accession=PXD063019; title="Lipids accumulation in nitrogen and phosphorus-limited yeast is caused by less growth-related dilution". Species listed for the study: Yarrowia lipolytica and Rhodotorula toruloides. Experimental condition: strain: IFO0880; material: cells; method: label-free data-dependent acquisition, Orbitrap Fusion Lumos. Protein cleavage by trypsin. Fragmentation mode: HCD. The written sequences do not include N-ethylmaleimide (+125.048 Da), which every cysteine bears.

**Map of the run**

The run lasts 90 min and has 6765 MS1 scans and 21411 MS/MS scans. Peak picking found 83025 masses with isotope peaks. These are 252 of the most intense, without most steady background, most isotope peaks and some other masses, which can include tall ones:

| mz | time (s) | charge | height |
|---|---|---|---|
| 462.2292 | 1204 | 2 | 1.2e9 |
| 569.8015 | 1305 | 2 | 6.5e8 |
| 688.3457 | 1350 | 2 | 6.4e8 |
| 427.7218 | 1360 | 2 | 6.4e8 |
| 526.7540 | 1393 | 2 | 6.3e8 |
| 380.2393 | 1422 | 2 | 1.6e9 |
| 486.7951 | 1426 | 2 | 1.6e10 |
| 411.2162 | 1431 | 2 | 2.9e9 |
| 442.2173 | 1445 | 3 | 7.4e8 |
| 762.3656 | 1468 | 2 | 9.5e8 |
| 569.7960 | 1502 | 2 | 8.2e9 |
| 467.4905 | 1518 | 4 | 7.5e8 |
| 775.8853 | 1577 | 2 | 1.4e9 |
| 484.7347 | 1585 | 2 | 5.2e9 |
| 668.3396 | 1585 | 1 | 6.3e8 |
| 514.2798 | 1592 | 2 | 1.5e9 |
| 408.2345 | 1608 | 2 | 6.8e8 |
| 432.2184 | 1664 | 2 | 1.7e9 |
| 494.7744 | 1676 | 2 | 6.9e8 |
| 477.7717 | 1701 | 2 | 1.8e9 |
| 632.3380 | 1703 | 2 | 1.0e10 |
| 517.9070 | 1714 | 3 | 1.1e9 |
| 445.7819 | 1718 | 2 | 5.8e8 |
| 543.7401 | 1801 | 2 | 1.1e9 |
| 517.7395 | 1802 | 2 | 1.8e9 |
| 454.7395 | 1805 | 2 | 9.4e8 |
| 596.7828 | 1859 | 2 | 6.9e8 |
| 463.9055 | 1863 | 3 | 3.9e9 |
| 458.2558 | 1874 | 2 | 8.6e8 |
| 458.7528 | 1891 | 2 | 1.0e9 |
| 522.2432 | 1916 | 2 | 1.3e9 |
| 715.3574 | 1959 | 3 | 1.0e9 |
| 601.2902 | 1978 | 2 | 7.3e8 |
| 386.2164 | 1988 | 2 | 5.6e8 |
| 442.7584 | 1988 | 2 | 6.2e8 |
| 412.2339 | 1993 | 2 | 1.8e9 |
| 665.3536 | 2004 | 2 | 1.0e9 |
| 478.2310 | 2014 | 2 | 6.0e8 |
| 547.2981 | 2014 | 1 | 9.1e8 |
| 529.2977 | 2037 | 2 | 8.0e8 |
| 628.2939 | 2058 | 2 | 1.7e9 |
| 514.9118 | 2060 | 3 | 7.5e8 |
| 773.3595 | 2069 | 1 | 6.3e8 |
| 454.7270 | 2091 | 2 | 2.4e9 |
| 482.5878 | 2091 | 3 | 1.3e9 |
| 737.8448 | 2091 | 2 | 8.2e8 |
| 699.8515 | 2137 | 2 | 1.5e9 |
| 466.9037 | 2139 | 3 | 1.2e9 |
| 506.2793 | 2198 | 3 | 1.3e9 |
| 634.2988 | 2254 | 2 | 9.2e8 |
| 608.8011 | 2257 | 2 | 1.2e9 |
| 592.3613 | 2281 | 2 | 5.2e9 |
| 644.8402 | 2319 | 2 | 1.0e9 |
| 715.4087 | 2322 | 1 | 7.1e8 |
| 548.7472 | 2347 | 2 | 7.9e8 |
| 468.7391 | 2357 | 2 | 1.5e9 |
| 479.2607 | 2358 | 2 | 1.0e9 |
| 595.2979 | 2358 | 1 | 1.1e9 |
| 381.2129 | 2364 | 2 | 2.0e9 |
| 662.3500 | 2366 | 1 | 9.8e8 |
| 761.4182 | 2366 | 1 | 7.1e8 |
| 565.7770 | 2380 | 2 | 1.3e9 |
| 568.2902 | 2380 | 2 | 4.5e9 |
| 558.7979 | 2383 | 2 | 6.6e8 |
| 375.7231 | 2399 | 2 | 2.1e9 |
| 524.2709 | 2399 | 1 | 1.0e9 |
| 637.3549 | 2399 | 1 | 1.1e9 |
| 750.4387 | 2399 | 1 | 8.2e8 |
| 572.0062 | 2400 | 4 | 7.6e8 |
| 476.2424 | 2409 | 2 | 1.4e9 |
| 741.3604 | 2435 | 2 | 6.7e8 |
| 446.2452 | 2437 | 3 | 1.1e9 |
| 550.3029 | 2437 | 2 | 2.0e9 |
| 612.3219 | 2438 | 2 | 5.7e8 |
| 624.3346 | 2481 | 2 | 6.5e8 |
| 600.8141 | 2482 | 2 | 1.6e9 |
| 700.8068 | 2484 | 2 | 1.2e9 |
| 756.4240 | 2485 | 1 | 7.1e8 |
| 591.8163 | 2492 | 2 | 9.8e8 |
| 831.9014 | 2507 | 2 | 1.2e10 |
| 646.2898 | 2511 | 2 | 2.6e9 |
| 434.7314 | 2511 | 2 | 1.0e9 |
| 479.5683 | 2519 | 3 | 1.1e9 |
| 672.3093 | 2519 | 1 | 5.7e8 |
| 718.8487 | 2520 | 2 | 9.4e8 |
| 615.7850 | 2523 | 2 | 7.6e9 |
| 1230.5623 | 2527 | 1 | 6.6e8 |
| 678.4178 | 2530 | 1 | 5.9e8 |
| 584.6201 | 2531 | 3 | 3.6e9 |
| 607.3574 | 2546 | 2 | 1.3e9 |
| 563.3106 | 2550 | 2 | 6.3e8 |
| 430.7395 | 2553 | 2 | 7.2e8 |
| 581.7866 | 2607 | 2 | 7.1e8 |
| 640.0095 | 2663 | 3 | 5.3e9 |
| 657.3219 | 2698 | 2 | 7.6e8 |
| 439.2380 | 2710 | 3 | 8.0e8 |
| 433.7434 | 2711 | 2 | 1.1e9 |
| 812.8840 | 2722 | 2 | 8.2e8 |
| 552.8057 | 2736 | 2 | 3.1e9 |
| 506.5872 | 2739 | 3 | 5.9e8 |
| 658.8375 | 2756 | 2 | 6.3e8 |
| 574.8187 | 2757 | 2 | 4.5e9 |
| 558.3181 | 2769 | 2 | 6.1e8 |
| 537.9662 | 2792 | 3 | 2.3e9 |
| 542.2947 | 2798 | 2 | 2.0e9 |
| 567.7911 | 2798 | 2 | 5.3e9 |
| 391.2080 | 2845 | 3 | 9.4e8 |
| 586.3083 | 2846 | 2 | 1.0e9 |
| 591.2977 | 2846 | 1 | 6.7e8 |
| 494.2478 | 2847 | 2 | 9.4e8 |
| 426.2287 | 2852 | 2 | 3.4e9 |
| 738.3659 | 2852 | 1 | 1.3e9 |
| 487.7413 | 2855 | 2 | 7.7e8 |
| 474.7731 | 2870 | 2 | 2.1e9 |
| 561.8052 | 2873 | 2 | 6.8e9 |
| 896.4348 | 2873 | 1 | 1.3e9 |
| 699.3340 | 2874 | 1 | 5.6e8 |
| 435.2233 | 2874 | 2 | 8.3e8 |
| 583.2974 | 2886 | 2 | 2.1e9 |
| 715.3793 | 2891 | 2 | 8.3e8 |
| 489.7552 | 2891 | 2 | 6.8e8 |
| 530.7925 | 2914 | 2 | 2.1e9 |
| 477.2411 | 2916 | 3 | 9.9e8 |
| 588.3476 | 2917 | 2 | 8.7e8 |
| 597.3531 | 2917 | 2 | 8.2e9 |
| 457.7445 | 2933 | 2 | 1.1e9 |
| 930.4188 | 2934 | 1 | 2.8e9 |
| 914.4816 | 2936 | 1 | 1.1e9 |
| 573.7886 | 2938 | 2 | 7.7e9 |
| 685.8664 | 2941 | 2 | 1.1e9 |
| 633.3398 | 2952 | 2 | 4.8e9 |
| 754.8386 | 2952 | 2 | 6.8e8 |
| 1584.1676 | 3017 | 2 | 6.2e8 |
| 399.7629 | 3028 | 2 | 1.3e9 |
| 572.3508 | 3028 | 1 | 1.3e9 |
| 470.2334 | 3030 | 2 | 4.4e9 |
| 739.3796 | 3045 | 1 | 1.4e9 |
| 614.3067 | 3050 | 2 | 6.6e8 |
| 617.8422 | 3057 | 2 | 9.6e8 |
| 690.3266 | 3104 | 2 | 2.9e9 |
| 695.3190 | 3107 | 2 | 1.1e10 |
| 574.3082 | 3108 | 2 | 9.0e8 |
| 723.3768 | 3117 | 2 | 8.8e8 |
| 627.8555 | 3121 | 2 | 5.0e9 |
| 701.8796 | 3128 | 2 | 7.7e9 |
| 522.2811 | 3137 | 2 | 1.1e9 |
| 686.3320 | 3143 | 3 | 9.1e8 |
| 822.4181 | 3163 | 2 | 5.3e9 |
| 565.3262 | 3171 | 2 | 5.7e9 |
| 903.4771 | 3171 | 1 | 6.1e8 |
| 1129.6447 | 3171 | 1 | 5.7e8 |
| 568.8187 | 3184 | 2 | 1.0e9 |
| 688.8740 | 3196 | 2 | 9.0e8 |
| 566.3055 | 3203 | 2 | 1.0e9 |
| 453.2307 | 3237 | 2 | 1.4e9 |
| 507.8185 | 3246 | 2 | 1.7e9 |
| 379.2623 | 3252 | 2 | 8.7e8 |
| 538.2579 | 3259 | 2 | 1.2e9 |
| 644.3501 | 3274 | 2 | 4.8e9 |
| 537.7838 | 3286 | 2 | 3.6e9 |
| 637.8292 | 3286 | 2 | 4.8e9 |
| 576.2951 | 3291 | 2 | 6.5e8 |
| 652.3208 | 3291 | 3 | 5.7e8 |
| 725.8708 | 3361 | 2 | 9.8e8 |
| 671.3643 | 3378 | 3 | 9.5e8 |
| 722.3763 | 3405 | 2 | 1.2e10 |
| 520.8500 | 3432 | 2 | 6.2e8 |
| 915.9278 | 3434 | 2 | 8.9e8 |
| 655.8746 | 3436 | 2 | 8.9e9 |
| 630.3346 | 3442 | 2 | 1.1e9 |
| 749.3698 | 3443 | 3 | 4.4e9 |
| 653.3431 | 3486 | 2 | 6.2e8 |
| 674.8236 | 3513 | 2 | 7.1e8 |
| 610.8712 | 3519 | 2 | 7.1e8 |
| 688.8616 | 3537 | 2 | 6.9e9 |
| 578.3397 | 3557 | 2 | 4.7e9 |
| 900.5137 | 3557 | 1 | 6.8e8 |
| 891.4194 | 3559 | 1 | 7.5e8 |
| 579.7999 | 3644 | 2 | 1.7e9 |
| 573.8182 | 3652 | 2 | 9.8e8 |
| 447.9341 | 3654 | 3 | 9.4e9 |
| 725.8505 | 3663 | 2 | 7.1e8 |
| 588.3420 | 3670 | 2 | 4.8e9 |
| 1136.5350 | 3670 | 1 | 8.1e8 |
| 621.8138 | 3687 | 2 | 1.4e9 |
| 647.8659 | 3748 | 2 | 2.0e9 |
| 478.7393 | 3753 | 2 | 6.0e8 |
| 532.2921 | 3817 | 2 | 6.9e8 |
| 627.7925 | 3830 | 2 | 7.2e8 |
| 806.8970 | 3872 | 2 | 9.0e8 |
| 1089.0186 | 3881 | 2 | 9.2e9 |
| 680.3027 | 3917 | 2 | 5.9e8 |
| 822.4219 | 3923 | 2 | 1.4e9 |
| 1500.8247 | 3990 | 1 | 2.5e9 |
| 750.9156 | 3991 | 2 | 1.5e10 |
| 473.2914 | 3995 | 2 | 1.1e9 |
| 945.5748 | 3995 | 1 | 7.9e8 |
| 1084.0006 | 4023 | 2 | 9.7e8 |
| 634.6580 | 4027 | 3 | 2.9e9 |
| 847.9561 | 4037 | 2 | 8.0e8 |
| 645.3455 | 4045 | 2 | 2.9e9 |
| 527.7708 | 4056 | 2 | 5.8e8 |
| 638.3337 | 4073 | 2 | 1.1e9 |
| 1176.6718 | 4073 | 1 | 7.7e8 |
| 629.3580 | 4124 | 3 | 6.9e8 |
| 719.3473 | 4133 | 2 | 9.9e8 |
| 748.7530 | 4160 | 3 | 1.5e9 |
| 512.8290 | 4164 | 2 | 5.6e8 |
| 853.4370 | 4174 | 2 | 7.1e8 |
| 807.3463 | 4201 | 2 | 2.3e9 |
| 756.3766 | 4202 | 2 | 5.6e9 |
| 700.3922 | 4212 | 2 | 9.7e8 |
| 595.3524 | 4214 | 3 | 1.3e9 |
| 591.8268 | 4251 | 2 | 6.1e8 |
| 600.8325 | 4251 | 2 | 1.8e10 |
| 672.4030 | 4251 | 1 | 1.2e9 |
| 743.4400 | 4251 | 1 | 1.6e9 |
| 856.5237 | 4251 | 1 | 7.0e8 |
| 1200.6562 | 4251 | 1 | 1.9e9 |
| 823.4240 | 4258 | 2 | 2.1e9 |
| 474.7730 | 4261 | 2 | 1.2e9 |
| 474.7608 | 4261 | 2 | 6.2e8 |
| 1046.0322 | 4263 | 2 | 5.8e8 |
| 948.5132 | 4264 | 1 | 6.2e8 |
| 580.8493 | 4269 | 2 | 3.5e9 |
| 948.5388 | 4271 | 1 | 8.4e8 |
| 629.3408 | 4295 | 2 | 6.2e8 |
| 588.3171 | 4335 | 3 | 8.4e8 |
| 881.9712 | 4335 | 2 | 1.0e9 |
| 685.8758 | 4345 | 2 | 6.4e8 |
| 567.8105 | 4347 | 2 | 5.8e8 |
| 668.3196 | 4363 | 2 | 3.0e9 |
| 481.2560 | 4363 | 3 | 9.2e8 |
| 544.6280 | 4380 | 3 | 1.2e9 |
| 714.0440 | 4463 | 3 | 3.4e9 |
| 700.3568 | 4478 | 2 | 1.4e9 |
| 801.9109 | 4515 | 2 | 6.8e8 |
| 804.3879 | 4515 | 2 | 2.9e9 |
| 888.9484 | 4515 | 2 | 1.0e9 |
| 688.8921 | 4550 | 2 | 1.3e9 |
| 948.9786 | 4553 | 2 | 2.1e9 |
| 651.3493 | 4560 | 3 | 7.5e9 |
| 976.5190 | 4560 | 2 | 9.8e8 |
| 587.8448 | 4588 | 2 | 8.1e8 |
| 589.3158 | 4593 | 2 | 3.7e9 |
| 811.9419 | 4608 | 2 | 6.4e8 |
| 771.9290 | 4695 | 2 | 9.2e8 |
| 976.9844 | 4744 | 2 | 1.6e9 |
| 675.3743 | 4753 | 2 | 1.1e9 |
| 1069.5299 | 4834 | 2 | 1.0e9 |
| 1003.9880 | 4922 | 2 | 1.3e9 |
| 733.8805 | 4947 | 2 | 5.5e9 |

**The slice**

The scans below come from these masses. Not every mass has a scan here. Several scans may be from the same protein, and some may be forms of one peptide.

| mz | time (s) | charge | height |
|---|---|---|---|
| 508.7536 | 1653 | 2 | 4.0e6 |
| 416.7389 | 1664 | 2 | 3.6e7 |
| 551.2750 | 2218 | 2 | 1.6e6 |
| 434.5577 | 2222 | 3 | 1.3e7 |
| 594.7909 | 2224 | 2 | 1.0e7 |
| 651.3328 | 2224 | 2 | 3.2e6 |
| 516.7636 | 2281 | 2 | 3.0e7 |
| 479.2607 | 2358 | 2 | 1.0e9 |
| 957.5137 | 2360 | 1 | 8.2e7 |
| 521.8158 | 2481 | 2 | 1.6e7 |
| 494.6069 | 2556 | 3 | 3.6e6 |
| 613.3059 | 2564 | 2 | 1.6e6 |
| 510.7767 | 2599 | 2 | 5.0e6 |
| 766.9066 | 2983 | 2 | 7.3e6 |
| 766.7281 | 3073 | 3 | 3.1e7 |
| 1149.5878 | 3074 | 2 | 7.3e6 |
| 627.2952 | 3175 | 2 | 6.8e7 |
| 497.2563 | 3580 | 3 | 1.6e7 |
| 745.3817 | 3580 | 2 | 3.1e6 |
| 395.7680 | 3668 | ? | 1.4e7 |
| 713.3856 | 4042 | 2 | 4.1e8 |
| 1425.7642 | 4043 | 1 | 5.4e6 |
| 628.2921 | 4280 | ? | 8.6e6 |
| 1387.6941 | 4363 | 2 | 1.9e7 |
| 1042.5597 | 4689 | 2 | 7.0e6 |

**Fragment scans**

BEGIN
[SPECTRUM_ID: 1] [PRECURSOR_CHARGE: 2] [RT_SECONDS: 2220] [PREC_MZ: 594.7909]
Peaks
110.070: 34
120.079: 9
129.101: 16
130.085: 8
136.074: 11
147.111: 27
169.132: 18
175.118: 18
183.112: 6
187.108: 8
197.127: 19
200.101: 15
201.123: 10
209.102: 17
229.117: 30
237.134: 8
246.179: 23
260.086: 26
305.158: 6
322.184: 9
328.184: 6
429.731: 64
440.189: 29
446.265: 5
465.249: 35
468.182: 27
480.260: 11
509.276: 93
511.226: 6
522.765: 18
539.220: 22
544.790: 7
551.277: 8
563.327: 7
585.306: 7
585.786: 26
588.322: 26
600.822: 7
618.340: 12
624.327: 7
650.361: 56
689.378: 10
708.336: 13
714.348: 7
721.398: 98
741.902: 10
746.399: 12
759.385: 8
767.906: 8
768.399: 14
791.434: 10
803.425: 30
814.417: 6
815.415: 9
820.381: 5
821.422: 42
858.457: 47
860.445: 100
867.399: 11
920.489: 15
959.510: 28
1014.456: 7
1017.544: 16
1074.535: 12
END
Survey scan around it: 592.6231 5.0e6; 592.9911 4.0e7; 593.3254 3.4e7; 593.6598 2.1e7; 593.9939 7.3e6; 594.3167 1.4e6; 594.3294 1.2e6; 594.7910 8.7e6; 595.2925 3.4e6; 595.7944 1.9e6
Match: SGDAHASQLFR
Assignment confidence: 99%
Source protein: Cytochrome b-c1 complex subunit 2, mitochondrial (FGENESH: predicted gene_17.68, A0A0K3CP13)
Peaks accounted for:
110.070  H immonium
120.079  F immonium
175.118  y1
209.102  internal AH
260.086  b3
305.158  y2-NH3
322.184  y2
429.731  y7²⁺
440.189  a5
465.249  y8²⁺
468.182  b5
511.226  a6
522.765  y9²⁺
539.220  b6
551.277  y10²⁺
563.327  y4
585.786  parent-H2O²⁺
650.361  y5
721.398  y6
858.457  y7
867.399  b9
1014.456  b10

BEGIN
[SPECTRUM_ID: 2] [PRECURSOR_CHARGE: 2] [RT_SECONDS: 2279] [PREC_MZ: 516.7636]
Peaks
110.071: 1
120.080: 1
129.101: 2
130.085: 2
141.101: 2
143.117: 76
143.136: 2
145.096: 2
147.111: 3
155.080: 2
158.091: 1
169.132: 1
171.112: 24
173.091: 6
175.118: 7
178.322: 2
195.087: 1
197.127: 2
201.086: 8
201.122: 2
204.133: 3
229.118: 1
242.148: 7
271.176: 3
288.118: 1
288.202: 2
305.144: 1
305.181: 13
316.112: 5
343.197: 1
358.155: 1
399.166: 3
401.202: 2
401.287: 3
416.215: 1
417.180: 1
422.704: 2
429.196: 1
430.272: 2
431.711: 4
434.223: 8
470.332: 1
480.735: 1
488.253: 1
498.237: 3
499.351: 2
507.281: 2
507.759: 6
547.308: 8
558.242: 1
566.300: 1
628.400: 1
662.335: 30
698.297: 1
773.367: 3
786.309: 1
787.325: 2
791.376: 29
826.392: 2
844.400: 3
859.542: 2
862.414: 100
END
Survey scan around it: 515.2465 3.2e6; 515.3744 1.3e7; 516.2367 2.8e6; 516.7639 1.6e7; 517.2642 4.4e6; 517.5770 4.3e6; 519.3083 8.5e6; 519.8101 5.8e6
Match: GIAEDIETGK
Assignment confidence: 99%
Source protein: P-loop containing nucleoside triphosphate hydrolase protein (FGENESH: predicted gene_11.23, A0A0K3CR32)
Peaks accounted for:
129.101  y1-H2O
130.085  y1-NH3
143.117  a2
147.111  y1
171.112  b2
173.091  internal AE-CO
201.086  internal AE
201.122  internal DI-CO
204.133  y2
229.118  internal DI
242.148  b3
288.118  internal ETG
305.181  y3
316.112  internal AED
401.202  internal IETG
416.215  y4-H2O
422.704  y8-H2O²⁺
429.196  internal IAED
431.711  y8²⁺
434.223  y4
488.253  y9²⁺
507.759  parent-H2O²⁺
547.308  y5
662.335  y6
773.367  y7-H2O
791.376  y7
844.400  y8-H2O
862.414  y8

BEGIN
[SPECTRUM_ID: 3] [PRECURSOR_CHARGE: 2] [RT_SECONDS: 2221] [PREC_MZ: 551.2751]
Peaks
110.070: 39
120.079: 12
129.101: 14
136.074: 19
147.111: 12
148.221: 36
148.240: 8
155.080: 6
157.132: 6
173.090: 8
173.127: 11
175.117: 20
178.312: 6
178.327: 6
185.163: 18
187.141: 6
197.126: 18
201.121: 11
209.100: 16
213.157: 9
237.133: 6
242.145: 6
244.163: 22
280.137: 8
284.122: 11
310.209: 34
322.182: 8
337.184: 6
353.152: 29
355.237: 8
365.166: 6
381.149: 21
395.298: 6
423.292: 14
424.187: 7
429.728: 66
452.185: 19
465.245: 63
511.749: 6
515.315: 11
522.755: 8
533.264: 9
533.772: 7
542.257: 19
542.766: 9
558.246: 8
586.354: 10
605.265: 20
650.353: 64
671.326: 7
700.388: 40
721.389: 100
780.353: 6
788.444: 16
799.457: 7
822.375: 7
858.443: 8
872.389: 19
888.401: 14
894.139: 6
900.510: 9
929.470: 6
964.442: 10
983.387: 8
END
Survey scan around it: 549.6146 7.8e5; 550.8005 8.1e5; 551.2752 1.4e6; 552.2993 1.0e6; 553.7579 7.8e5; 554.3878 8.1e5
Compared with scan 1, this peptide measures about 87.03 Da lighter. Shared peaks include scan 1's y1, y2, y5, y6, y7, y7²⁺, y8²⁺ and y9²⁺. Moved by the same mass: that scan's b5 to 381.149 (b4 here), b6 to 452.185 (b5 here), b9 to 780.353 (b8 here).
Match: GDAHASQLFR
Assignment confidence: 99%
Source protein: Cytochrome b-c1 complex subunit 2, mitochondrial (FGENESH: predicted gene_17.68, A0A0K3CP13)
Peaks accounted for:
110.070  H immonium
120.079  F immonium
175.117  y1
209.100  internal AH
242.145  internal QL
280.137  internal AHA
322.182  y2
353.152  a4
381.149  b4
424.187  a5
429.728  y7²⁺
452.185  b5
465.245  y8²⁺
522.755  y9²⁺
650.353  y5
721.389  y6
780.353  b8
858.443  y7

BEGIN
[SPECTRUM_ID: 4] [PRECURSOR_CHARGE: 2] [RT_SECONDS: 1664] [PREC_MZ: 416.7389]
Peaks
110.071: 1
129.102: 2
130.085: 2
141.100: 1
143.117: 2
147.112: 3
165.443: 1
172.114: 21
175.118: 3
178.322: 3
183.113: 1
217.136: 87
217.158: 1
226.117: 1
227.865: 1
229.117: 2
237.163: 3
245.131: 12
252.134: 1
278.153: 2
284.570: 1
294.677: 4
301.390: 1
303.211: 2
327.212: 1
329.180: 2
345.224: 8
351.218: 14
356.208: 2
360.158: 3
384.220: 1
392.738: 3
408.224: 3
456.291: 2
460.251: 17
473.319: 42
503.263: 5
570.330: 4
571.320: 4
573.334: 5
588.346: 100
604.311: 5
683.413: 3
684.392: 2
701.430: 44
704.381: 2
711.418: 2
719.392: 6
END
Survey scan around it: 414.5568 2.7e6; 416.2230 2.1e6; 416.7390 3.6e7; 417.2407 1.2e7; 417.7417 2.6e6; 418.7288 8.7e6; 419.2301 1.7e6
Match: MLDGLRK
Assignment confidence: 70%
Alternative assignments: none of these (prob. 30%)
Source protein: P-loop containing nucleoside triphosphate hydrolase protein (FGENESH: predicted gene_11.23, A0A0K3CR32), if the peptide is right
Peaks accounted for:
129.102  y1-H2O
130.085  y1-NH3
147.112  y1
217.136  a2
229.117  internal LD
237.163  y4²⁺
245.131  b2
294.677  y5²⁺
303.211  y2
327.212  internal GLR
351.218  y6²⁺
360.158  b3
408.224  parent-NH3²⁺
456.291  y4-NH3
473.319  y4
570.330  y5-H2O
571.320  y5-NH3
588.346  y5
683.413  y6-H2O
701.430  y6

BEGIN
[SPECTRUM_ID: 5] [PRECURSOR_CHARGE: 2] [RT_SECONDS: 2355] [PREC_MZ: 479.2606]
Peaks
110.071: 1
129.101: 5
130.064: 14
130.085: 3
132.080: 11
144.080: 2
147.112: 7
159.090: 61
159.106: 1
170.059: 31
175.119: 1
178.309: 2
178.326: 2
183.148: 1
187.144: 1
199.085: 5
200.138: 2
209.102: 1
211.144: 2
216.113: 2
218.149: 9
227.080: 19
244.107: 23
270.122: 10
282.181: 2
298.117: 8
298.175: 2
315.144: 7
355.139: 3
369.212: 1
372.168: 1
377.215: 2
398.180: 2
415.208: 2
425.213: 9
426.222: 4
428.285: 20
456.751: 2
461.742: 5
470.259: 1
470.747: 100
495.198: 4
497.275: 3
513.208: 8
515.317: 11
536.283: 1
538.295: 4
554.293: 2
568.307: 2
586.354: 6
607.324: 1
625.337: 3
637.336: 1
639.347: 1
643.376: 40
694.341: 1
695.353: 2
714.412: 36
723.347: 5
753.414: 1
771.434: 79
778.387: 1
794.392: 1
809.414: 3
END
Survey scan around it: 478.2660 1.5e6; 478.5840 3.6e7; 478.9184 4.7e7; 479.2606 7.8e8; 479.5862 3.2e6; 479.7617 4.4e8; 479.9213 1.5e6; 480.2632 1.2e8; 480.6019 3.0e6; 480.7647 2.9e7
Match: WGAGASPLAK
Assignment confidence: 99%
Source protein: Cytochrome b-c1 complex subunit 2, mitochondrial (FGENESH: predicted gene_17.68, A0A0K3CP13)
Peaks accounted for:
129.101  y1-H2O
130.085  y1-NH3
147.112  y1
159.090  W immonium
183.148  internal PL-CO
200.138  y2-H2O
211.144  internal PL
216.113  a2
218.149  y2
244.107  b2
282.181  internal PLA
298.175  internal SPL
315.144  b3
369.212  internal ASPL
372.168  b4
377.215  y9-H2O²⁺
428.285  y4
470.259  parent-H2O²⁺
470.747  parent-NH3²⁺
515.317  y5
586.354  y6
643.376  y7
714.412  y8
771.434  y9

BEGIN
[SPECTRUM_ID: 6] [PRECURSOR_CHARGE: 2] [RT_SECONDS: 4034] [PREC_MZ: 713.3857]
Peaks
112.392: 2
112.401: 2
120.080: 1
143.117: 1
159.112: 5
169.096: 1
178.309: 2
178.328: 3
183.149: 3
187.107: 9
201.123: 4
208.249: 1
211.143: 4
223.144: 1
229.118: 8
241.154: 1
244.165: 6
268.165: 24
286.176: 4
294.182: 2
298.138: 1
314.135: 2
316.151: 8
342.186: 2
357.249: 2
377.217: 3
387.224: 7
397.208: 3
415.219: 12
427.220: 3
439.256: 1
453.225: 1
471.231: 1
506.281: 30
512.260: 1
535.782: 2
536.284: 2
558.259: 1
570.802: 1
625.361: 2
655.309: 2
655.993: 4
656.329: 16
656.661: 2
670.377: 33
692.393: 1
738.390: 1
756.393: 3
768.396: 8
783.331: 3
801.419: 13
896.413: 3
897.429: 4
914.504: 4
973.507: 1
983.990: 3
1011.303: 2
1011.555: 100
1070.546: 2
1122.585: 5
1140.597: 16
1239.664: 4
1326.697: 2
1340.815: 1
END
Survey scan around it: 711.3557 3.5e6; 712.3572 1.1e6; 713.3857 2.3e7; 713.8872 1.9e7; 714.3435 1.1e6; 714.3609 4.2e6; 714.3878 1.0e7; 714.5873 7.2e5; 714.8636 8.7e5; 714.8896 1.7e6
Match: VSVEPLMPSELPK
Assignment confidence: 99%
Source protein: P-loop containing nucleoside triphosphate hydrolase protein (FGENESH: predicted gene_11.23, A0A0K3CR32)
Peaks accounted for:
159.112  a2
169.096  b2-H2O
183.149  internal PL-CO
187.107  b2
201.123  internal VE-CO
211.143  internal PL
229.118  internal VE
244.165  y2
268.165  b3-H2O
286.176  b3
298.138  internal SVE-H2O
314.135  internal PSE
316.151  internal SVE
342.186  internal PLM
357.249  y3
387.224  a4
397.208  b4-H2O
415.219  b4
427.220  internal PSEL
439.256  internal VEPL
471.231  internal EPLM
506.281  y9²⁺
570.802  y10²⁺
625.361  b6
655.309  internal PLMPSE
670.377  y6
738.390  b7-H2O
756.393  b7
801.419  y7
914.504  y8
1011.555  y9
1122.585  y10-H2O
1140.597  y10
1239.664  y11
1326.697  y12

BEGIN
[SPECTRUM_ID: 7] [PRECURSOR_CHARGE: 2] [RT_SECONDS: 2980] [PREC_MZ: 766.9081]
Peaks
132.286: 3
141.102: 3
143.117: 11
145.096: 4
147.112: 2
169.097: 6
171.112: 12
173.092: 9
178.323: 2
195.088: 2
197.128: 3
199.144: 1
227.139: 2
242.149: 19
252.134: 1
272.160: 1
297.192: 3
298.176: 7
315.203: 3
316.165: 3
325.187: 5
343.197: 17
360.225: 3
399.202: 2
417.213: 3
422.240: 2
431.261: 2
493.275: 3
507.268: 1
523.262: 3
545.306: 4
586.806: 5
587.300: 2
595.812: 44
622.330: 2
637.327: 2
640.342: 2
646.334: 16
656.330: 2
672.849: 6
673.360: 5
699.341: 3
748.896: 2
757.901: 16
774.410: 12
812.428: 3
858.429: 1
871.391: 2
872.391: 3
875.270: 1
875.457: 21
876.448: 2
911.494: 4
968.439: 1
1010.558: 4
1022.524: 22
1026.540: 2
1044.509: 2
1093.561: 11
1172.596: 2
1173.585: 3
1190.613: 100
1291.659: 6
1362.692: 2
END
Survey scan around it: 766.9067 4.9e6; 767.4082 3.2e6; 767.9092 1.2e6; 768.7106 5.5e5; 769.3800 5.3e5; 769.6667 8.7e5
Match: GLATPAFTTQNAGGVK
Assignment confidence: 99%
Source protein: Cytochrome b-c1 complex subunit 2, mitochondrial (FGENESH: predicted gene_17.68, A0A0K3CP13)
Peaks accounted for:
141.102  internal PA-CO
143.117  a2
145.096  internal AT-CO
147.112  y1
169.097  internal PA
171.112  b2
173.092  internal AT
242.149  b3
315.203  a4
316.165  internal PAF
325.187  b4-H2O
343.197  b4
360.225  y4
417.213  internal TPAF
422.240  b5-H2O
431.261  y5
493.275  b6-H2O
545.306  y6
586.806  y12-H2O²⁺
587.300  y12-NH3²⁺
595.812  y12²⁺
637.327  y13-H2O²⁺
640.342  b7-H2O
646.334  y13²⁺
656.330  y7-NH3
672.849  y14-H2O²⁺
673.360  y7
757.901  parent-H2O²⁺
774.410  y8
858.429  y9-NH3
875.457  y9
1022.524  y10
1093.561  y11
1172.596  y12-H2O
1173.585  b12
1190.613  y12
1291.659  y13
1362.692  y14

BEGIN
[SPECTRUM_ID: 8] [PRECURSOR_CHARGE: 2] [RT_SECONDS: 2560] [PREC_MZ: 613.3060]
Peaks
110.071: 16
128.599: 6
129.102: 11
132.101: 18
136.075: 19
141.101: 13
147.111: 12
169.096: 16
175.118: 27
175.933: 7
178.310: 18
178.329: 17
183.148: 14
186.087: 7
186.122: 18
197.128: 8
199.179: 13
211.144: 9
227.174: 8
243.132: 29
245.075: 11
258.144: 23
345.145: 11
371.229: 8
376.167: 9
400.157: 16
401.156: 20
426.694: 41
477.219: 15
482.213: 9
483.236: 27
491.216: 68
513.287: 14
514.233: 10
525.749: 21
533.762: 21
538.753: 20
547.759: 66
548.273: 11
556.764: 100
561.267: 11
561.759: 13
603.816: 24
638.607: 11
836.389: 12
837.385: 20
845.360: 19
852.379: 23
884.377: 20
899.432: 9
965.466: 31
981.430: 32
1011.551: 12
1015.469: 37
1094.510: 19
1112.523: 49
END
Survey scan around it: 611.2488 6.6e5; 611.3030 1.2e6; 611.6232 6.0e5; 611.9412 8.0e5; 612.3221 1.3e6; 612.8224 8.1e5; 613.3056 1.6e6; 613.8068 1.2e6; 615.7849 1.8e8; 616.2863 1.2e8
Match: IPAVGHSSTDEL
Assignment confidence: 99%
Source protein: Cytochrome b-c1 complex subunit 2, mitochondrial (FGENESH: predicted gene_17.68, A0A0K3CP13)
Peaks accounted for:
110.071  H immonium
132.101  y1
141.101  internal PA-CO
169.096  internal PA
183.148  a2
211.144  b2
243.132  y2-H2O
245.075  internal DE
376.167  y3
477.219  y4
483.236  b10²⁺
538.753  b11-H2O²⁺
547.759  b11²⁺
556.764  y11²⁺
845.360  y8
965.466  b10
1015.469  y10
1094.510  b11
1112.523  y11

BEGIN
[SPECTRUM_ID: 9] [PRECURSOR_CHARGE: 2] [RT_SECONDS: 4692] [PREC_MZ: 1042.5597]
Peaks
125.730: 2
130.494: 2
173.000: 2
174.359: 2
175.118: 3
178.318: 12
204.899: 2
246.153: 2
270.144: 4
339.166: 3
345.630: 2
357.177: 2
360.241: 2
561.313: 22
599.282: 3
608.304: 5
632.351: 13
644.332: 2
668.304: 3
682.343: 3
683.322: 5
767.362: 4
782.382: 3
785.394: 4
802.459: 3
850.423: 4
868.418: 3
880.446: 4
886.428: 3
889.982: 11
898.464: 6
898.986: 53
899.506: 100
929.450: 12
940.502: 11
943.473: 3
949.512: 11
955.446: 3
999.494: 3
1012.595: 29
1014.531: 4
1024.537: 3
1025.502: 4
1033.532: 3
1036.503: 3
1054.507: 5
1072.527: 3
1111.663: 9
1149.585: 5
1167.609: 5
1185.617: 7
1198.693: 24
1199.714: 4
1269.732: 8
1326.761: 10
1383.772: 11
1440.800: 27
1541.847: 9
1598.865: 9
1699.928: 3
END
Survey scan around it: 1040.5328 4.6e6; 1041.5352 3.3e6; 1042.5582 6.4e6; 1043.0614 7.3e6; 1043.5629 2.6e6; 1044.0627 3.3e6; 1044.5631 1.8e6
Match: VSTPTGTGGGASVLPGLAPFAAR
Assignment confidence: 99%
Source protein: Cytochrome b-c1 complex subunit 2, mitochondrial (FGENESH: predicted gene_17.68, A0A0K3CP13)
Peaks accounted for:
175.118  y1
246.153  y2
270.144  b3-H2O
357.177  internal TPTG
561.313  y5
632.351  y6
644.332  b7
802.459  y8
868.418  b11-H2O
886.428  b11
889.982  y20-H2O²⁺
898.986  y20²⁺
899.506  y9
940.502  y21-H2O²⁺
949.512  y21²⁺
955.446  b12-H2O
1012.595  y10
1054.507  b13-H2O
1072.527  b13
1111.663  y11
1167.609  b14-H2O
1185.617  b14
1198.693  y12
1269.732  y13
1326.761  y14
1383.772  y15
1440.800  y16
1541.847  y17
1598.865  y18
1699.928  y19

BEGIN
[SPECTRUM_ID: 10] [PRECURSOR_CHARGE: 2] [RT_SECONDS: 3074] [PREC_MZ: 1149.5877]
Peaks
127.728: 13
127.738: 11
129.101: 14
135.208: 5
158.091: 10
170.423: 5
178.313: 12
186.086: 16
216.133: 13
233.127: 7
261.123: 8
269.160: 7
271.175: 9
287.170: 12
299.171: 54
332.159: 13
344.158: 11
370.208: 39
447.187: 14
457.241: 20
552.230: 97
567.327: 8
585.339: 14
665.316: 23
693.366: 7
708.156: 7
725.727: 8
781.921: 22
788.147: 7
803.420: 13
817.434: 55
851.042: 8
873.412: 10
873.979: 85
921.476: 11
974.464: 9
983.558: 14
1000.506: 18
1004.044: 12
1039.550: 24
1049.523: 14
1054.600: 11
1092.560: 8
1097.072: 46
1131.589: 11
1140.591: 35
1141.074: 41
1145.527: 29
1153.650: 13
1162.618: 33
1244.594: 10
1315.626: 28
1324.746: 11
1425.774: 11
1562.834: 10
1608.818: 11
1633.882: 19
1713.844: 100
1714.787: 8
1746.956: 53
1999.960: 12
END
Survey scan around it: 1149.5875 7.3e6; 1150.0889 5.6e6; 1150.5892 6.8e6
Match: NALASKPTTVAVGNTHALPYADS
Assignment confidence: 99%
Source protein: a variant or close relative of Cytochrome b-c1 complex subunit 2, mitochondrial (FGENESH: predicted gene_17.68, A0A0K3CP13)
Peaks accounted for:
158.091  a2
186.086  b2
216.133  internal SK
233.127  internal PY-CO
261.123  internal PY
269.160  internal ASK-H2O
271.175  a3
287.170  internal ASK
299.171  b3
332.159  internal PYA
370.208  b4
447.187  internal PYAD
457.241  b5
552.230  y5
567.327  b6-H2O
585.339  b6
665.316  y6
781.921  b16²⁺
817.434  b17²⁺
873.412  y8
873.979  b18²⁺
921.476  y18²⁺
974.464  y9
983.558  b10
1000.506  y20²⁺
1004.044  b20²⁺
1039.550  b21²⁺
1054.600  b11
1092.560  y22²⁺
1097.072  b22²⁺
1140.591  parent-H2O²⁺
1141.074  parent-NH3²⁺
1145.527  y11
1153.650  b12
1244.594  y12
1315.626  y13
1324.746  b14
1425.774  b15
1562.834  b16
1633.882  b17
1713.844  y17
1746.956  b18

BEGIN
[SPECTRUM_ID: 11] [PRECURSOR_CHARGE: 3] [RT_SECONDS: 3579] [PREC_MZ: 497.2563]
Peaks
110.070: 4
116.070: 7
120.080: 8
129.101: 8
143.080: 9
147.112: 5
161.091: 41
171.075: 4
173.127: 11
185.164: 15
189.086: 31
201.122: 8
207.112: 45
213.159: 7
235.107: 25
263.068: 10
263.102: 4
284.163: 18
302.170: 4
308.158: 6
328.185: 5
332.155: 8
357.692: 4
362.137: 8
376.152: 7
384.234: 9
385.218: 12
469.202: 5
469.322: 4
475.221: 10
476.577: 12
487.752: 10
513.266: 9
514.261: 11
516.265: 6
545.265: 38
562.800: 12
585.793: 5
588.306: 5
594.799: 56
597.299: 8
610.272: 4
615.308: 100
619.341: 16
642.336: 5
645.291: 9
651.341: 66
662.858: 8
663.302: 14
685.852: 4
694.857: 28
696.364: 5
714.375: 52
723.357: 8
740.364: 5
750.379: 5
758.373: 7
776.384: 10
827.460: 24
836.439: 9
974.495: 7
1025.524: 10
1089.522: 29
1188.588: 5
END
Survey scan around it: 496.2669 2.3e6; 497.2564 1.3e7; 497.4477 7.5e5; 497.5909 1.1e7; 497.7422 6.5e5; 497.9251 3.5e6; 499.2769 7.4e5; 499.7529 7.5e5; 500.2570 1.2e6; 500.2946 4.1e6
Match: TSLVDM[+15.9949]LVTETHK
Assignment confidence: 99%
Source protein: P-loop containing nucleoside triphosphate hydrolase protein (FGENESH: predicted gene_11.23, A0A0K3CR32)
Peaks accounted for:
110.070  H immonium
129.101  y1-H2O
147.112  y1
161.091  a2
171.075  b2-H2O
173.127  internal SL-CO
185.164  internal LV-CO
189.086  b2
201.122  internal SL
213.159  internal LV
263.068  internal DM[+15.9949]
284.163  b3-H2O
302.170  b3
308.158  y5²⁺
328.185  internal LVD
357.692  y6²⁺
362.137  internal VDM[+15.9949]
376.152  internal DM[+15.9949]L
385.218  y3
469.202  internal TETH
475.221  internal LVDM[+15.9949]
487.752  y8²⁺
513.266  y9-CH4SO²⁺
514.261  y4
516.265  b5
545.265  y9²⁺
562.800  y10-CH4SO²⁺
585.793  y10-H2O²⁺
594.799  y10²⁺
597.299  y5-H2O
615.308  y5
619.341  y11-CH4SO²⁺
642.336  y11-H2O²⁺
645.291  b6-H2O
651.341  y11²⁺
662.858  y12-CH4SO²⁺
663.302  b6
685.852  y12-H2O²⁺
694.857  y12²⁺
696.364  y6-H2O
714.375  y6
758.373  b7-H2O
776.384  b7
827.460  y7
974.495  y8
1025.524  y9-CH4SO
1089.522  y9
1188.588  y10

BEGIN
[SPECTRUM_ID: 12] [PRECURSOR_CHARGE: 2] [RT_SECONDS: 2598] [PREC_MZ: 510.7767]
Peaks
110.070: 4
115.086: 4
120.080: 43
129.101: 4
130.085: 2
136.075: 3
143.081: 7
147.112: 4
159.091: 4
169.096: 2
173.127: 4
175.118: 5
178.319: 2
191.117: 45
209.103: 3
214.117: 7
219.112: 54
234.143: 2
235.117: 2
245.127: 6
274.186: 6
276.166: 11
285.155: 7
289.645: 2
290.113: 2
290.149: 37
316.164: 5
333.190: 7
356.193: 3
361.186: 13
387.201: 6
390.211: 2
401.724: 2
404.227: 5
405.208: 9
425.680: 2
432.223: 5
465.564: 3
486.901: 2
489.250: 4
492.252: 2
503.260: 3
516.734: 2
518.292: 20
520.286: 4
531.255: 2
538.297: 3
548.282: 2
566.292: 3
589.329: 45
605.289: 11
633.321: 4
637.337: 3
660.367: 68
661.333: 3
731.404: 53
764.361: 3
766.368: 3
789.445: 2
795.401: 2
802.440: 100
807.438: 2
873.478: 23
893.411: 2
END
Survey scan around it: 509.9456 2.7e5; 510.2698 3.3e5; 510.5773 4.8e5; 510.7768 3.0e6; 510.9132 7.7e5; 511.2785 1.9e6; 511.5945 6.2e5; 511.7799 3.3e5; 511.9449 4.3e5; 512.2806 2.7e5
Match: FAAAAALETR
Assignment confidence: 99%
Source protein: Cytochrome b-c1 complex subunit 2, mitochondrial (FGENESH: predicted gene_17.68, A0A0K3CP13)
Peaks accounted for:
115.086  internal AA-CO
120.080  F immonium
143.081  internal AA
175.118  y1
191.117  a2
214.117  internal AAA
219.112  b2
276.166  y2
285.155  internal AAAA
290.149  b3
333.190  a4
361.186  b4
387.201  y3-H2O
401.724  y8²⁺
404.227  a5
405.208  y3
432.223  b5
503.260  b6
518.292  y4
589.329  y5
660.367  y6
731.404  y7
802.440  y8
873.478  y9

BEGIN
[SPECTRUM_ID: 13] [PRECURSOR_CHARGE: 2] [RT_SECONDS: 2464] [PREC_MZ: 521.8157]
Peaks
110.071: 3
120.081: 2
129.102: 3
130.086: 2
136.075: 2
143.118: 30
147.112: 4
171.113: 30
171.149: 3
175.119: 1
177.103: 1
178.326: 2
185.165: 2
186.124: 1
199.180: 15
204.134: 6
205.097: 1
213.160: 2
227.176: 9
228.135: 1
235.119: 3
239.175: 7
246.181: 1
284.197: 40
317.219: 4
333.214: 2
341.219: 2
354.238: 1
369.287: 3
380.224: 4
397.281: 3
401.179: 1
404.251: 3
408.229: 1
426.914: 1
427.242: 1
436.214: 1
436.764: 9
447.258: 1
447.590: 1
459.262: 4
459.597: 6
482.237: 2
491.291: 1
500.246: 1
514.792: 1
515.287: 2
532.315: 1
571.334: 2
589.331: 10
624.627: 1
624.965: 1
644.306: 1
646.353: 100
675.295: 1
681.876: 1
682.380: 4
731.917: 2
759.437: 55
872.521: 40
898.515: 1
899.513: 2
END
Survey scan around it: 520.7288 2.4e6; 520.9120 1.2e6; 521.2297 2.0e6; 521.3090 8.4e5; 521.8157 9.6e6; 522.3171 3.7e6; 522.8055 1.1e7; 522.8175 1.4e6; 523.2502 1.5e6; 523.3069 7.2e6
Match: AVLLGGQASVK
Assignment confidence: 99%
Source protein: Cytochrome b-c1 complex subunit 2, mitochondrial (FGENESH: predicted gene_17.68, A0A0K3CP13)
Peaks accounted for:
129.102  y1-H2O
130.086  y1-NH3
143.118  a2
147.112  y1
171.113  b2
185.165  internal VL-CO
199.180  internal LL-CO
213.160  internal VL
227.176  internal LL
228.135  internal LGG
246.181  y2
284.197  b3
333.214  y3
341.219  internal LLGG
369.287  a4
380.224  y8²⁺
397.281  b4
404.251  y4
436.764  y9²⁺
515.287  y5-NH3
532.315  y5
589.331  y6
646.353  y7
759.437  y8
872.521  y9

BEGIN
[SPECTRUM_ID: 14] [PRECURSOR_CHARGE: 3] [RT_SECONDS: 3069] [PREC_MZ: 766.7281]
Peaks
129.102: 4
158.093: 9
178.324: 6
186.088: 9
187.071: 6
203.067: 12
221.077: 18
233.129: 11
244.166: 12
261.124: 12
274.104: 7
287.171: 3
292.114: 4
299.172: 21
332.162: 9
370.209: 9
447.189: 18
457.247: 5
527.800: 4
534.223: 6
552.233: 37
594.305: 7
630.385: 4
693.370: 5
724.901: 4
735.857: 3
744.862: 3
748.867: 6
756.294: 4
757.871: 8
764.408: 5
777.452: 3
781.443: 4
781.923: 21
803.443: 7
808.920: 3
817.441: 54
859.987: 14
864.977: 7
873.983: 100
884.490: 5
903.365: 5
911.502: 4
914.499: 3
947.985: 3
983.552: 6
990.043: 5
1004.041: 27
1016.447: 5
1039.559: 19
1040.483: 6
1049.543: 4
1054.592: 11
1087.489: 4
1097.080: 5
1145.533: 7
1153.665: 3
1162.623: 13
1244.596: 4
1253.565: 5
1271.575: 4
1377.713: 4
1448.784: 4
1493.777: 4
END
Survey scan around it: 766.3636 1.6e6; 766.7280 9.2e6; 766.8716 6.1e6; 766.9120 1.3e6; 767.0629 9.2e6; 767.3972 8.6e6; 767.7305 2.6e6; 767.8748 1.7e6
The same neutral mass as scan 10, at another charge and at about the same time. Recurring here: that scan's b17²⁺, b18²⁺, b20²⁺, b21²⁺, b22²⁺, y5, y11 and y12.
Match: NALASKPTTVAVGNTHALPYADS
Assignment confidence: 99%
Source protein: a variant or close relative of Cytochrome b-c1 complex subunit 2, mitochondrial (FGENESH: predicted gene_17.68, A0A0K3CP13)
Peaks accounted for:
158.093  a2
186.088  b2
187.071  internal AD
203.067  y2-H2O
221.077  y2
233.129  internal PY-CO
261.124  internal PY
274.104  y3-H2O
287.171  internal ASK
292.114  y3
299.172  b3
332.162  internal PYA
370.209  b4
447.189  internal PYAD
457.247  b5
527.800  b11²⁺
534.223  y5-H2O
552.233  y5
781.923  b16²⁺
808.920  b17-NH3²⁺
817.441  b17²⁺
864.977  b18-H2O²⁺
873.983  b18²⁺
884.490  b9
983.552  b10
1004.041  b20²⁺
1039.559  b21²⁺
1054.592  b11
1097.080  b22²⁺
1145.533  y11
1153.665  b12
1244.596  y12

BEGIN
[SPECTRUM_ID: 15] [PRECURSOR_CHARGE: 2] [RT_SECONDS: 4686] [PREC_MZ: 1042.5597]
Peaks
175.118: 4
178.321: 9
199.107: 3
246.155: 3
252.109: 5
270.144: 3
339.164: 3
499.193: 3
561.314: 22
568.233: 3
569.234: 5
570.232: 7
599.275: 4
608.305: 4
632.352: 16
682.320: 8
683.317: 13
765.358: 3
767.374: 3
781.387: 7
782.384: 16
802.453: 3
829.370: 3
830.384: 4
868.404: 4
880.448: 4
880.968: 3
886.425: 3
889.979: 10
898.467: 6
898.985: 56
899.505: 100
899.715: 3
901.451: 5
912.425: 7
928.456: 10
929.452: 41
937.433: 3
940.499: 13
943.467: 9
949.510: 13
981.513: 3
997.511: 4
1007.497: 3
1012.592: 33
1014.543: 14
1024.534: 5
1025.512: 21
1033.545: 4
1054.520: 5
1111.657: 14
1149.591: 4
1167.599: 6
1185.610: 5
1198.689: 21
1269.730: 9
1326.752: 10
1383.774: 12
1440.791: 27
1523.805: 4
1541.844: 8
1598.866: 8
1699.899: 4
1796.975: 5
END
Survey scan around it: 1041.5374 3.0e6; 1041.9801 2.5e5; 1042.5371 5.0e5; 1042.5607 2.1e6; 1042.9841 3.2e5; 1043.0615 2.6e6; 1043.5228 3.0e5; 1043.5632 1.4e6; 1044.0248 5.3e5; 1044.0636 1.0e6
Same precursor as scan 9 and at about the same time. Recurring here: that scan's y14, y15, y16, y17, y18, y19, y20²⁺ and y21²⁺.
Match: VSTPTGTGGGASVLPGLAPFAAR
Assignment confidence: 99%
Source protein: Cytochrome b-c1 complex subunit 2, mitochondrial (FGENESH: predicted gene_17.68, A0A0K3CP13)
Peaks accounted for:
175.118  y1
199.107  internal TP
246.155  y2
270.144  b3-H2O
561.314  y5
632.352  y6
802.453  y8
868.404  b11-H2O
886.425  b11
889.979  y20-H2O²⁺
898.985  y20²⁺
899.505  y9
940.499  y21-H2O²⁺
949.510  y21²⁺
1012.592  y10
1033.545  parent-H2O²⁺
1054.520  b13-H2O
1111.657  y11
1167.599  b14-H2O
1185.610  b14
1198.689  y12
1269.730  y13
1326.752  y14
1383.774  y15
1440.791  y16
1523.805  b18
1541.844  y17
1598.866  y18
1699.899  y19
1796.975  y20

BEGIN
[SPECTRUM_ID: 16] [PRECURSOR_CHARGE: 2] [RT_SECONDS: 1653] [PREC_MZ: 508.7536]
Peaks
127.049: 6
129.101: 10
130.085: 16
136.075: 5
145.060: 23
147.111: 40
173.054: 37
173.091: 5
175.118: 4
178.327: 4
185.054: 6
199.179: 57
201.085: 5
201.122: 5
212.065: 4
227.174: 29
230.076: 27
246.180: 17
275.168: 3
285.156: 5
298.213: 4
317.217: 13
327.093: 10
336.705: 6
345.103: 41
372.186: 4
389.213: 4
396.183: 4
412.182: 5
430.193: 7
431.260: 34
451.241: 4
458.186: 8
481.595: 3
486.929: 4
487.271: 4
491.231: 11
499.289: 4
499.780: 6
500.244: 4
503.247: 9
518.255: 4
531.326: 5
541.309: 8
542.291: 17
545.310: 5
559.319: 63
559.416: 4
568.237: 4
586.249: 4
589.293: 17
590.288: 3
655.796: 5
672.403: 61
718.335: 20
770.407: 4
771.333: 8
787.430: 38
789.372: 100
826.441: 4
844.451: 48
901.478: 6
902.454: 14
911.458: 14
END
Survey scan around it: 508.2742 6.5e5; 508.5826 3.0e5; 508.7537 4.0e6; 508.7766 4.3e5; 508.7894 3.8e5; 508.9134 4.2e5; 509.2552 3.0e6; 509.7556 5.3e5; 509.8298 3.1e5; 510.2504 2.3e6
Match: DGGDLQNAVK
Assignment confidence: 99%
Source protein: Cytochrome b-c1 complex subunit 2, mitochondrial (FGENESH: predicted gene_17.68, A0A0K3CP13)
Peaks accounted for:
129.101  y1-H2O
130.085  y1-NH3
145.060  a2
147.111  y1
173.054  b2
212.065  b3-H2O
230.076  b3
246.180  y2
285.156  internal NAV
317.217  y3
327.093  b4-H2O
336.705  y6²⁺
345.103  b4
430.193  a5
431.260  y4
451.241  y9²⁺
458.186  b5
500.244  parent-NH3²⁺
542.291  y5-NH3
559.319  y5
568.237  b6-H2O
586.249  b6
672.403  y6
770.407  y7-NH3
771.333  b8
787.430  y7
826.441  y8-H2O
844.451  y8
901.478  y9
Likely also present: LLAEAENAGK [z=2] - b2 227.174, y3 275.168, b3 298.213, y4 389.213, y5 518.255, y6 589.293, y7 718.335, y8 789.372, y9 902.454

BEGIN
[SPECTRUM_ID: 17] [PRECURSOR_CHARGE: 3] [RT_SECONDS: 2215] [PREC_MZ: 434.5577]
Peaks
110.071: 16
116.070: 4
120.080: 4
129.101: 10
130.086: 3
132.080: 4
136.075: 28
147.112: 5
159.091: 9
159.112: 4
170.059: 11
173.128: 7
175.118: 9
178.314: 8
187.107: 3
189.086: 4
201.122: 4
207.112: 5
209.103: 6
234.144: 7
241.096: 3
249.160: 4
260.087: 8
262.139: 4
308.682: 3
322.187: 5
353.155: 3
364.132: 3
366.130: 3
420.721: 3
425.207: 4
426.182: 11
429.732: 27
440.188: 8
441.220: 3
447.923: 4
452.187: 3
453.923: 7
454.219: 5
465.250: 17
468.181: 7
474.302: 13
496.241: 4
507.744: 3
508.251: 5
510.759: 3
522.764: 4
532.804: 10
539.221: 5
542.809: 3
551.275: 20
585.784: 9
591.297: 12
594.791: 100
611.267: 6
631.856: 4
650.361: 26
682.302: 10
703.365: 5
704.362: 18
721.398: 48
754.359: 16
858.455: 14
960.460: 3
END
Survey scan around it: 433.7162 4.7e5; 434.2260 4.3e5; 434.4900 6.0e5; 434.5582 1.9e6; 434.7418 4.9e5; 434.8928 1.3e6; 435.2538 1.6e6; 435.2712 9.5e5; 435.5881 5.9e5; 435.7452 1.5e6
Relative to scan 1, this peptide measures about 113.08 Da heavier. Recurring here: that scan's y2, y5, y6, y7, y7²⁺, y8²⁺, y9²⁺ and y10²⁺.
Match: ISGDAHASQLFR
Assignment confidence: 99%
Source protein: Cytochrome b-c1 complex subunit 2, mitochondrial (FGENESH: predicted gene_17.68, A0A0K3CP13)
Peaks accounted for:
110.071  H immonium
120.080  F immonium
173.128  a2
175.118  y1
201.122  b2
209.103  internal AH
260.087  internal SGD
322.187  y2
429.732  y7²⁺
465.250  y8²⁺
522.764  y9²⁺
551.275  y10²⁺
585.784  y11-H2O²⁺
594.791  y11²⁺
650.361  y5
721.398  y6
858.455  y7

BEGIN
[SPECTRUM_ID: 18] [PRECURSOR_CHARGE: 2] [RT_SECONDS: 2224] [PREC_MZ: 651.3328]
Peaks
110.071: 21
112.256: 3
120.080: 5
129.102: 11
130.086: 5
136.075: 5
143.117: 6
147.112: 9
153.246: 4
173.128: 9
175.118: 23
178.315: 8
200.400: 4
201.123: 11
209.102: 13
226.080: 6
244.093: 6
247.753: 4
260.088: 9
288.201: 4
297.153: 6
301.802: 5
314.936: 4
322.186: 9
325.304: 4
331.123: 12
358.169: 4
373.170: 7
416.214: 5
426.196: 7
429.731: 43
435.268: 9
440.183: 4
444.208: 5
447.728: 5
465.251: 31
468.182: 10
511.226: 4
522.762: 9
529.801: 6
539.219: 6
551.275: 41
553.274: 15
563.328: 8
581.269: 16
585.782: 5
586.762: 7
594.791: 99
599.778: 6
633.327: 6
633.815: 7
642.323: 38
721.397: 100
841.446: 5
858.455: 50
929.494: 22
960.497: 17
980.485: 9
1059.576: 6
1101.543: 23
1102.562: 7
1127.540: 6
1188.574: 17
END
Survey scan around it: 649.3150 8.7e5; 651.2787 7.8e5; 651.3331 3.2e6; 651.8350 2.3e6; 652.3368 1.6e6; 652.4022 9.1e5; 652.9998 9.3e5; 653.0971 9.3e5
The same neutral mass as scan 17, at another charge and at about the same time. The peaks in common include scan 17's y2, y6, y7, y7²⁺, y8²⁺, y9²⁺, y10²⁺ and y11²⁺.
Match: ISGDAHASQLFR
Assignment confidence: 99%
Source protein: Cytochrome b-c1 complex subunit 2, mitochondrial (FGENESH: predicted gene_17.68, A0A0K3CP13)
Peaks accounted for:
110.071  H immonium
120.080  F immonium
173.128  a2
175.118  y1
201.123  b2
209.102  internal AH
244.093  internal GDA
260.088  internal SGD
322.186  y2
331.123  internal SGDA
373.170  b4
416.214  a5
426.196  b5-H2O
429.731  y7²⁺
435.268  y3
444.208  b5
465.251  y8²⁺
522.762  y9²⁺
551.275  y10²⁺
553.274  a6
563.328  y4
581.269  b6
585.782  y11-H2O²⁺
594.791  y11²⁺
633.327  y5-NH3
642.323  parent-H2O²⁺
721.397  y6
858.455  y7
929.494  y8
980.485  b10
1101.543  y10
1127.540  b11
1188.574  y11

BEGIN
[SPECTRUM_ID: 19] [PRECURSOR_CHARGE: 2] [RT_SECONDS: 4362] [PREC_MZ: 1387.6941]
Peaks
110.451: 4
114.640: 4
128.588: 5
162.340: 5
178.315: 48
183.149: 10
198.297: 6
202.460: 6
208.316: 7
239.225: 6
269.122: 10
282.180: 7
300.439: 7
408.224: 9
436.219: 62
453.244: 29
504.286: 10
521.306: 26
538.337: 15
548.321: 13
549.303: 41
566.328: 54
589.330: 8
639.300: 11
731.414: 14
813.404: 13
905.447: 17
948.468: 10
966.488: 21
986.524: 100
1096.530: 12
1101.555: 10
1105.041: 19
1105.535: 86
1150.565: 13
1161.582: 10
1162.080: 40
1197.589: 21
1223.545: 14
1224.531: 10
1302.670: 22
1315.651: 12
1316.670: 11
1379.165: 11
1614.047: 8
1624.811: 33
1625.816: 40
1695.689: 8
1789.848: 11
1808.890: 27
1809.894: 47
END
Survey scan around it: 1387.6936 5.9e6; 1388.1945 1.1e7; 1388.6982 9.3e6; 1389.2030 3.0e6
Match: NGPIALPDSTPSPPDTLDPSAAASNLQK
Assignment confidence: 90%
Source protein: Copper transport protein (FGENESH: predicted gene_6.305, A0A0K3CG18)
Peaks accounted for:
269.122  b3
282.180  internal PIA
436.219  b5-NH3
453.244  b5
538.337  a6
548.321  b6-H2O
549.303  b6-NH3
566.328  b6
589.330  y5
639.300  internal PPDTLD
731.414  y7
948.468  b10-H2O
966.488  b10
986.524  y10
1096.530  y22-NH3²⁺
1101.555  y11
1105.041  y22²⁺
1150.565  b12
1161.582  y23²⁺
1197.589  y12-NH3
1379.165  parent-NH3²⁺
1624.811  y16
1625.816  y16 iso1
1808.890  y18
1809.894  y18 iso1

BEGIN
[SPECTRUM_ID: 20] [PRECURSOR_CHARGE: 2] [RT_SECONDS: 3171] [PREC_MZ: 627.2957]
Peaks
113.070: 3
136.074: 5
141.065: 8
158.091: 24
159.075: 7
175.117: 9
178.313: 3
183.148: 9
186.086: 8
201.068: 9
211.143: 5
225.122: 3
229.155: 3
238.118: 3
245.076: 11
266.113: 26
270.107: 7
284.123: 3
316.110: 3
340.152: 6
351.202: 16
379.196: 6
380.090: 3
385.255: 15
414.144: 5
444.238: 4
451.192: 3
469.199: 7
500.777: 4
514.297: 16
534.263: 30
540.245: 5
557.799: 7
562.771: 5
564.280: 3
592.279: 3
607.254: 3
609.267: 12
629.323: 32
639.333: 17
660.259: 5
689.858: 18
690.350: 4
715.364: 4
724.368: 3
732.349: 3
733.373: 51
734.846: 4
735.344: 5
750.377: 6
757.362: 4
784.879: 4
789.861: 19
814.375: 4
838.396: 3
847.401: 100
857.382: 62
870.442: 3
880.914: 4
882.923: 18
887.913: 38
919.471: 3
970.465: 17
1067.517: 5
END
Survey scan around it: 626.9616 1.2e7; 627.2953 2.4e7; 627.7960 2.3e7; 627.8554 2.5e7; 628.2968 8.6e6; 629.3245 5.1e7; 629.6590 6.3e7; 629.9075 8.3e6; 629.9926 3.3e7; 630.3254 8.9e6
Match: EGPLCDEPIR
Assignment confidence: 99%
Source protein: P-loop containing nucleoside triphosphate hydrolase protein (FGENESH: predicted gene_11.23, A0A0K3CR32)
Peaks accounted for:
158.091  y1-NH3
159.075  a2
175.117  y1
266.113  b3-H2O
284.123  b3
379.196  b4-H2O
385.255  y3
514.297  y4
534.263  y8²⁺
562.771  y9²⁺
607.254  b5-H2O
629.323  y5
857.382  y6
970.465  y7
1067.517  y8

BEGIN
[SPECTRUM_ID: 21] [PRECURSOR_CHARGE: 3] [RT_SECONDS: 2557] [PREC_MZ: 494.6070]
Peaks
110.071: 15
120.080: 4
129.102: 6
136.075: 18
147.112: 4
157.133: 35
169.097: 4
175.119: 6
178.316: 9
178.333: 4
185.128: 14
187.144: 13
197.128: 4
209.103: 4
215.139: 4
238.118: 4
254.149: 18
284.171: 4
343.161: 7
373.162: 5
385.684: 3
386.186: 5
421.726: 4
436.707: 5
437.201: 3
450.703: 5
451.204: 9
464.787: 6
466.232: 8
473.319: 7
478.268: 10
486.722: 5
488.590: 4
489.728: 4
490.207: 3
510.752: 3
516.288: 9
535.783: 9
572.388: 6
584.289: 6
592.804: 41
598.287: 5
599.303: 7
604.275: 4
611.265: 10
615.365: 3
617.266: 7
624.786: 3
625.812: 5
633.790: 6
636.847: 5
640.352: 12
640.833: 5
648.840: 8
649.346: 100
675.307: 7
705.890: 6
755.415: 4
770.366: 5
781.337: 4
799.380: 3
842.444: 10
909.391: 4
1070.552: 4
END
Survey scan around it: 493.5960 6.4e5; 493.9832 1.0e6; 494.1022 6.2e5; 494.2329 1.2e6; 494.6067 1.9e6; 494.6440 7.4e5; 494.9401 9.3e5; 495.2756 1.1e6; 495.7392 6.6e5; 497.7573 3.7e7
Match: ALLNDLSDHSIRK
Assignment confidence: 99%
Source protein: Cytochrome b-c1 complex subunit 2, mitochondrial (FGENESH: predicted gene_17.68, A0A0K3CP13)
Peaks accounted for:
110.071  H immonium
129.102  y1-H2O
147.112  y1
157.133  a2
185.128  b2
343.161  internal LND
421.726  y7²⁺
478.268  y8²⁺
535.783  y9²⁺
584.289  y10-NH3²⁺
592.804  y10²⁺
640.833  y11-NH3²⁺
649.346  y11²⁺
705.890  y12²⁺
755.415  y6
842.444  y7
1070.552  y9

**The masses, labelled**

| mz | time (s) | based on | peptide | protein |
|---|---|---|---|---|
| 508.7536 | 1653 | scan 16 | DGGDLQNAVK | Cytochrome b-c1 complex subunit 2, mitochondrial (A0A0K3CP13) |
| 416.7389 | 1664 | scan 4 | MLDGLRK (uncertain) | P-loop containing nucleoside triphosphate hydrolase protein (A0A0K3CR32), if the peptide is right |
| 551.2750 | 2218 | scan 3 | GDAHASQLFR | Cytochrome b-c1 complex subunit 2, mitochondrial (A0A0K3CP13) |
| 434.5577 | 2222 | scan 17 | ISGDAHASQLFR | Cytochrome b-c1 complex subunit 2, mitochondrial (A0A0K3CP13) |
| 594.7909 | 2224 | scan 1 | SGDAHASQLFR | Cytochrome b-c1 complex subunit 2, mitochondrial (A0A0K3CP13) |
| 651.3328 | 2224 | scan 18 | ISGDAHASQLFR | Cytochrome b-c1 complex subunit 2, mitochondrial (A0A0K3CP13) |
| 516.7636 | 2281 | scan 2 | GIAEDIETGK | P-loop containing nucleoside triphosphate hydrolase protein (A0A0K3CR32) |
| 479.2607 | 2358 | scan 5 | WGAGASPLAK | Cytochrome b-c1 complex subunit 2, mitochondrial (A0A0K3CP13) |
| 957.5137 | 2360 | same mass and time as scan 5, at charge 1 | WGAGASPLAK | Cytochrome b-c1 complex subunit 2, mitochondrial (A0A0K3CP13) |
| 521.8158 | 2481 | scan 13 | AVLLGGQASVK | Cytochrome b-c1 complex subunit 2, mitochondrial (A0A0K3CP13) |
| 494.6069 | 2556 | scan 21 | ALLNDLSDHSIRK | Cytochrome b-c1 complex subunit 2, mitochondrial (A0A0K3CP13) |
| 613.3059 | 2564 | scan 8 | IPAVGHSSTDEL | Cytochrome b-c1 complex subunit 2, mitochondrial (A0A0K3CP13) |
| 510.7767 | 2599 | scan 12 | FAAAAALETR | Cytochrome b-c1 complex subunit 2, mitochondrial (A0A0K3CP13) |
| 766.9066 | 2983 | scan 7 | GLATPAFTTQNAGGVK | Cytochrome b-c1 complex subunit 2, mitochondrial (A0A0K3CP13) |
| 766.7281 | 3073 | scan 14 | NALASKPTTVAVGNTHALPYADS | a variant or close relative of Cytochrome b-c1 complex subunit 2, mitochondrial (A0A0K3CP13) |
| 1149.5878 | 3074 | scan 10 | NALASKPTTVAVGNTHALPYADS | a variant or close relative of Cytochrome b-c1 complex subunit 2, mitochondrial (A0A0K3CP13) |
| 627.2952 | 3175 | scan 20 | EGPLCDEPIR | P-loop containing nucleoside triphosphate hydrolase protein (A0A0K3CR32) |
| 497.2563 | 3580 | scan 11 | TSLVDM[+15.9949]LVTETHK | P-loop containing nucleoside triphosphate hydrolase protein (A0A0K3CR32) |
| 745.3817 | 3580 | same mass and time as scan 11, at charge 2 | TSLVDM[+15.9949]LVTETHK | P-loop containing nucleoside triphosphate hydrolase protein (A0A0K3CR32) |
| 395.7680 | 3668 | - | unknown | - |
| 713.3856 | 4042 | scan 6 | VSVEPLMPSELPK | P-loop containing nucleoside triphosphate hydrolase protein (A0A0K3CR32) |
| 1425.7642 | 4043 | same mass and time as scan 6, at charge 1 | VSVEPLMPSELPK | P-loop containing nucleoside triphosphate hydrolase protein (A0A0K3CR32) |
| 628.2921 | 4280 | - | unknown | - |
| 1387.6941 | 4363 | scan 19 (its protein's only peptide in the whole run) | NGPIALPDSTPSPPDTLDPSAAASNLQK | Copper transport protein (A0A0K3CG18) (rests on one peptide) |
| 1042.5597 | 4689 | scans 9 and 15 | VSTPTGTGGGASVLPGLAPFAAR | Cytochrome b-c1 complex subunit 2, mitochondrial (A0A0K3CP13) |

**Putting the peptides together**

- Scans 1, 3, 5, 7, 8, 9, 10, 12, 13, 14, 15, 16, 17, 18 and 21: 12 peptides of Cytochrome b-c1 complex subunit 2, mitochondrial (FGENESH: predicted gene_17.68, A0A0K3CP13) or of its close relatives.
- Scans 2, 6, 11 and 20: 4 peptides of P-loop containing nucleoside triphosphate hydrolase protein (FGENESH: predicted gene_11.23, A0A0K3CR32). These scans cover residues 154-166, 600-612, 705-714 and 786-795 of its 980 residues. Scan 4 may belong here too.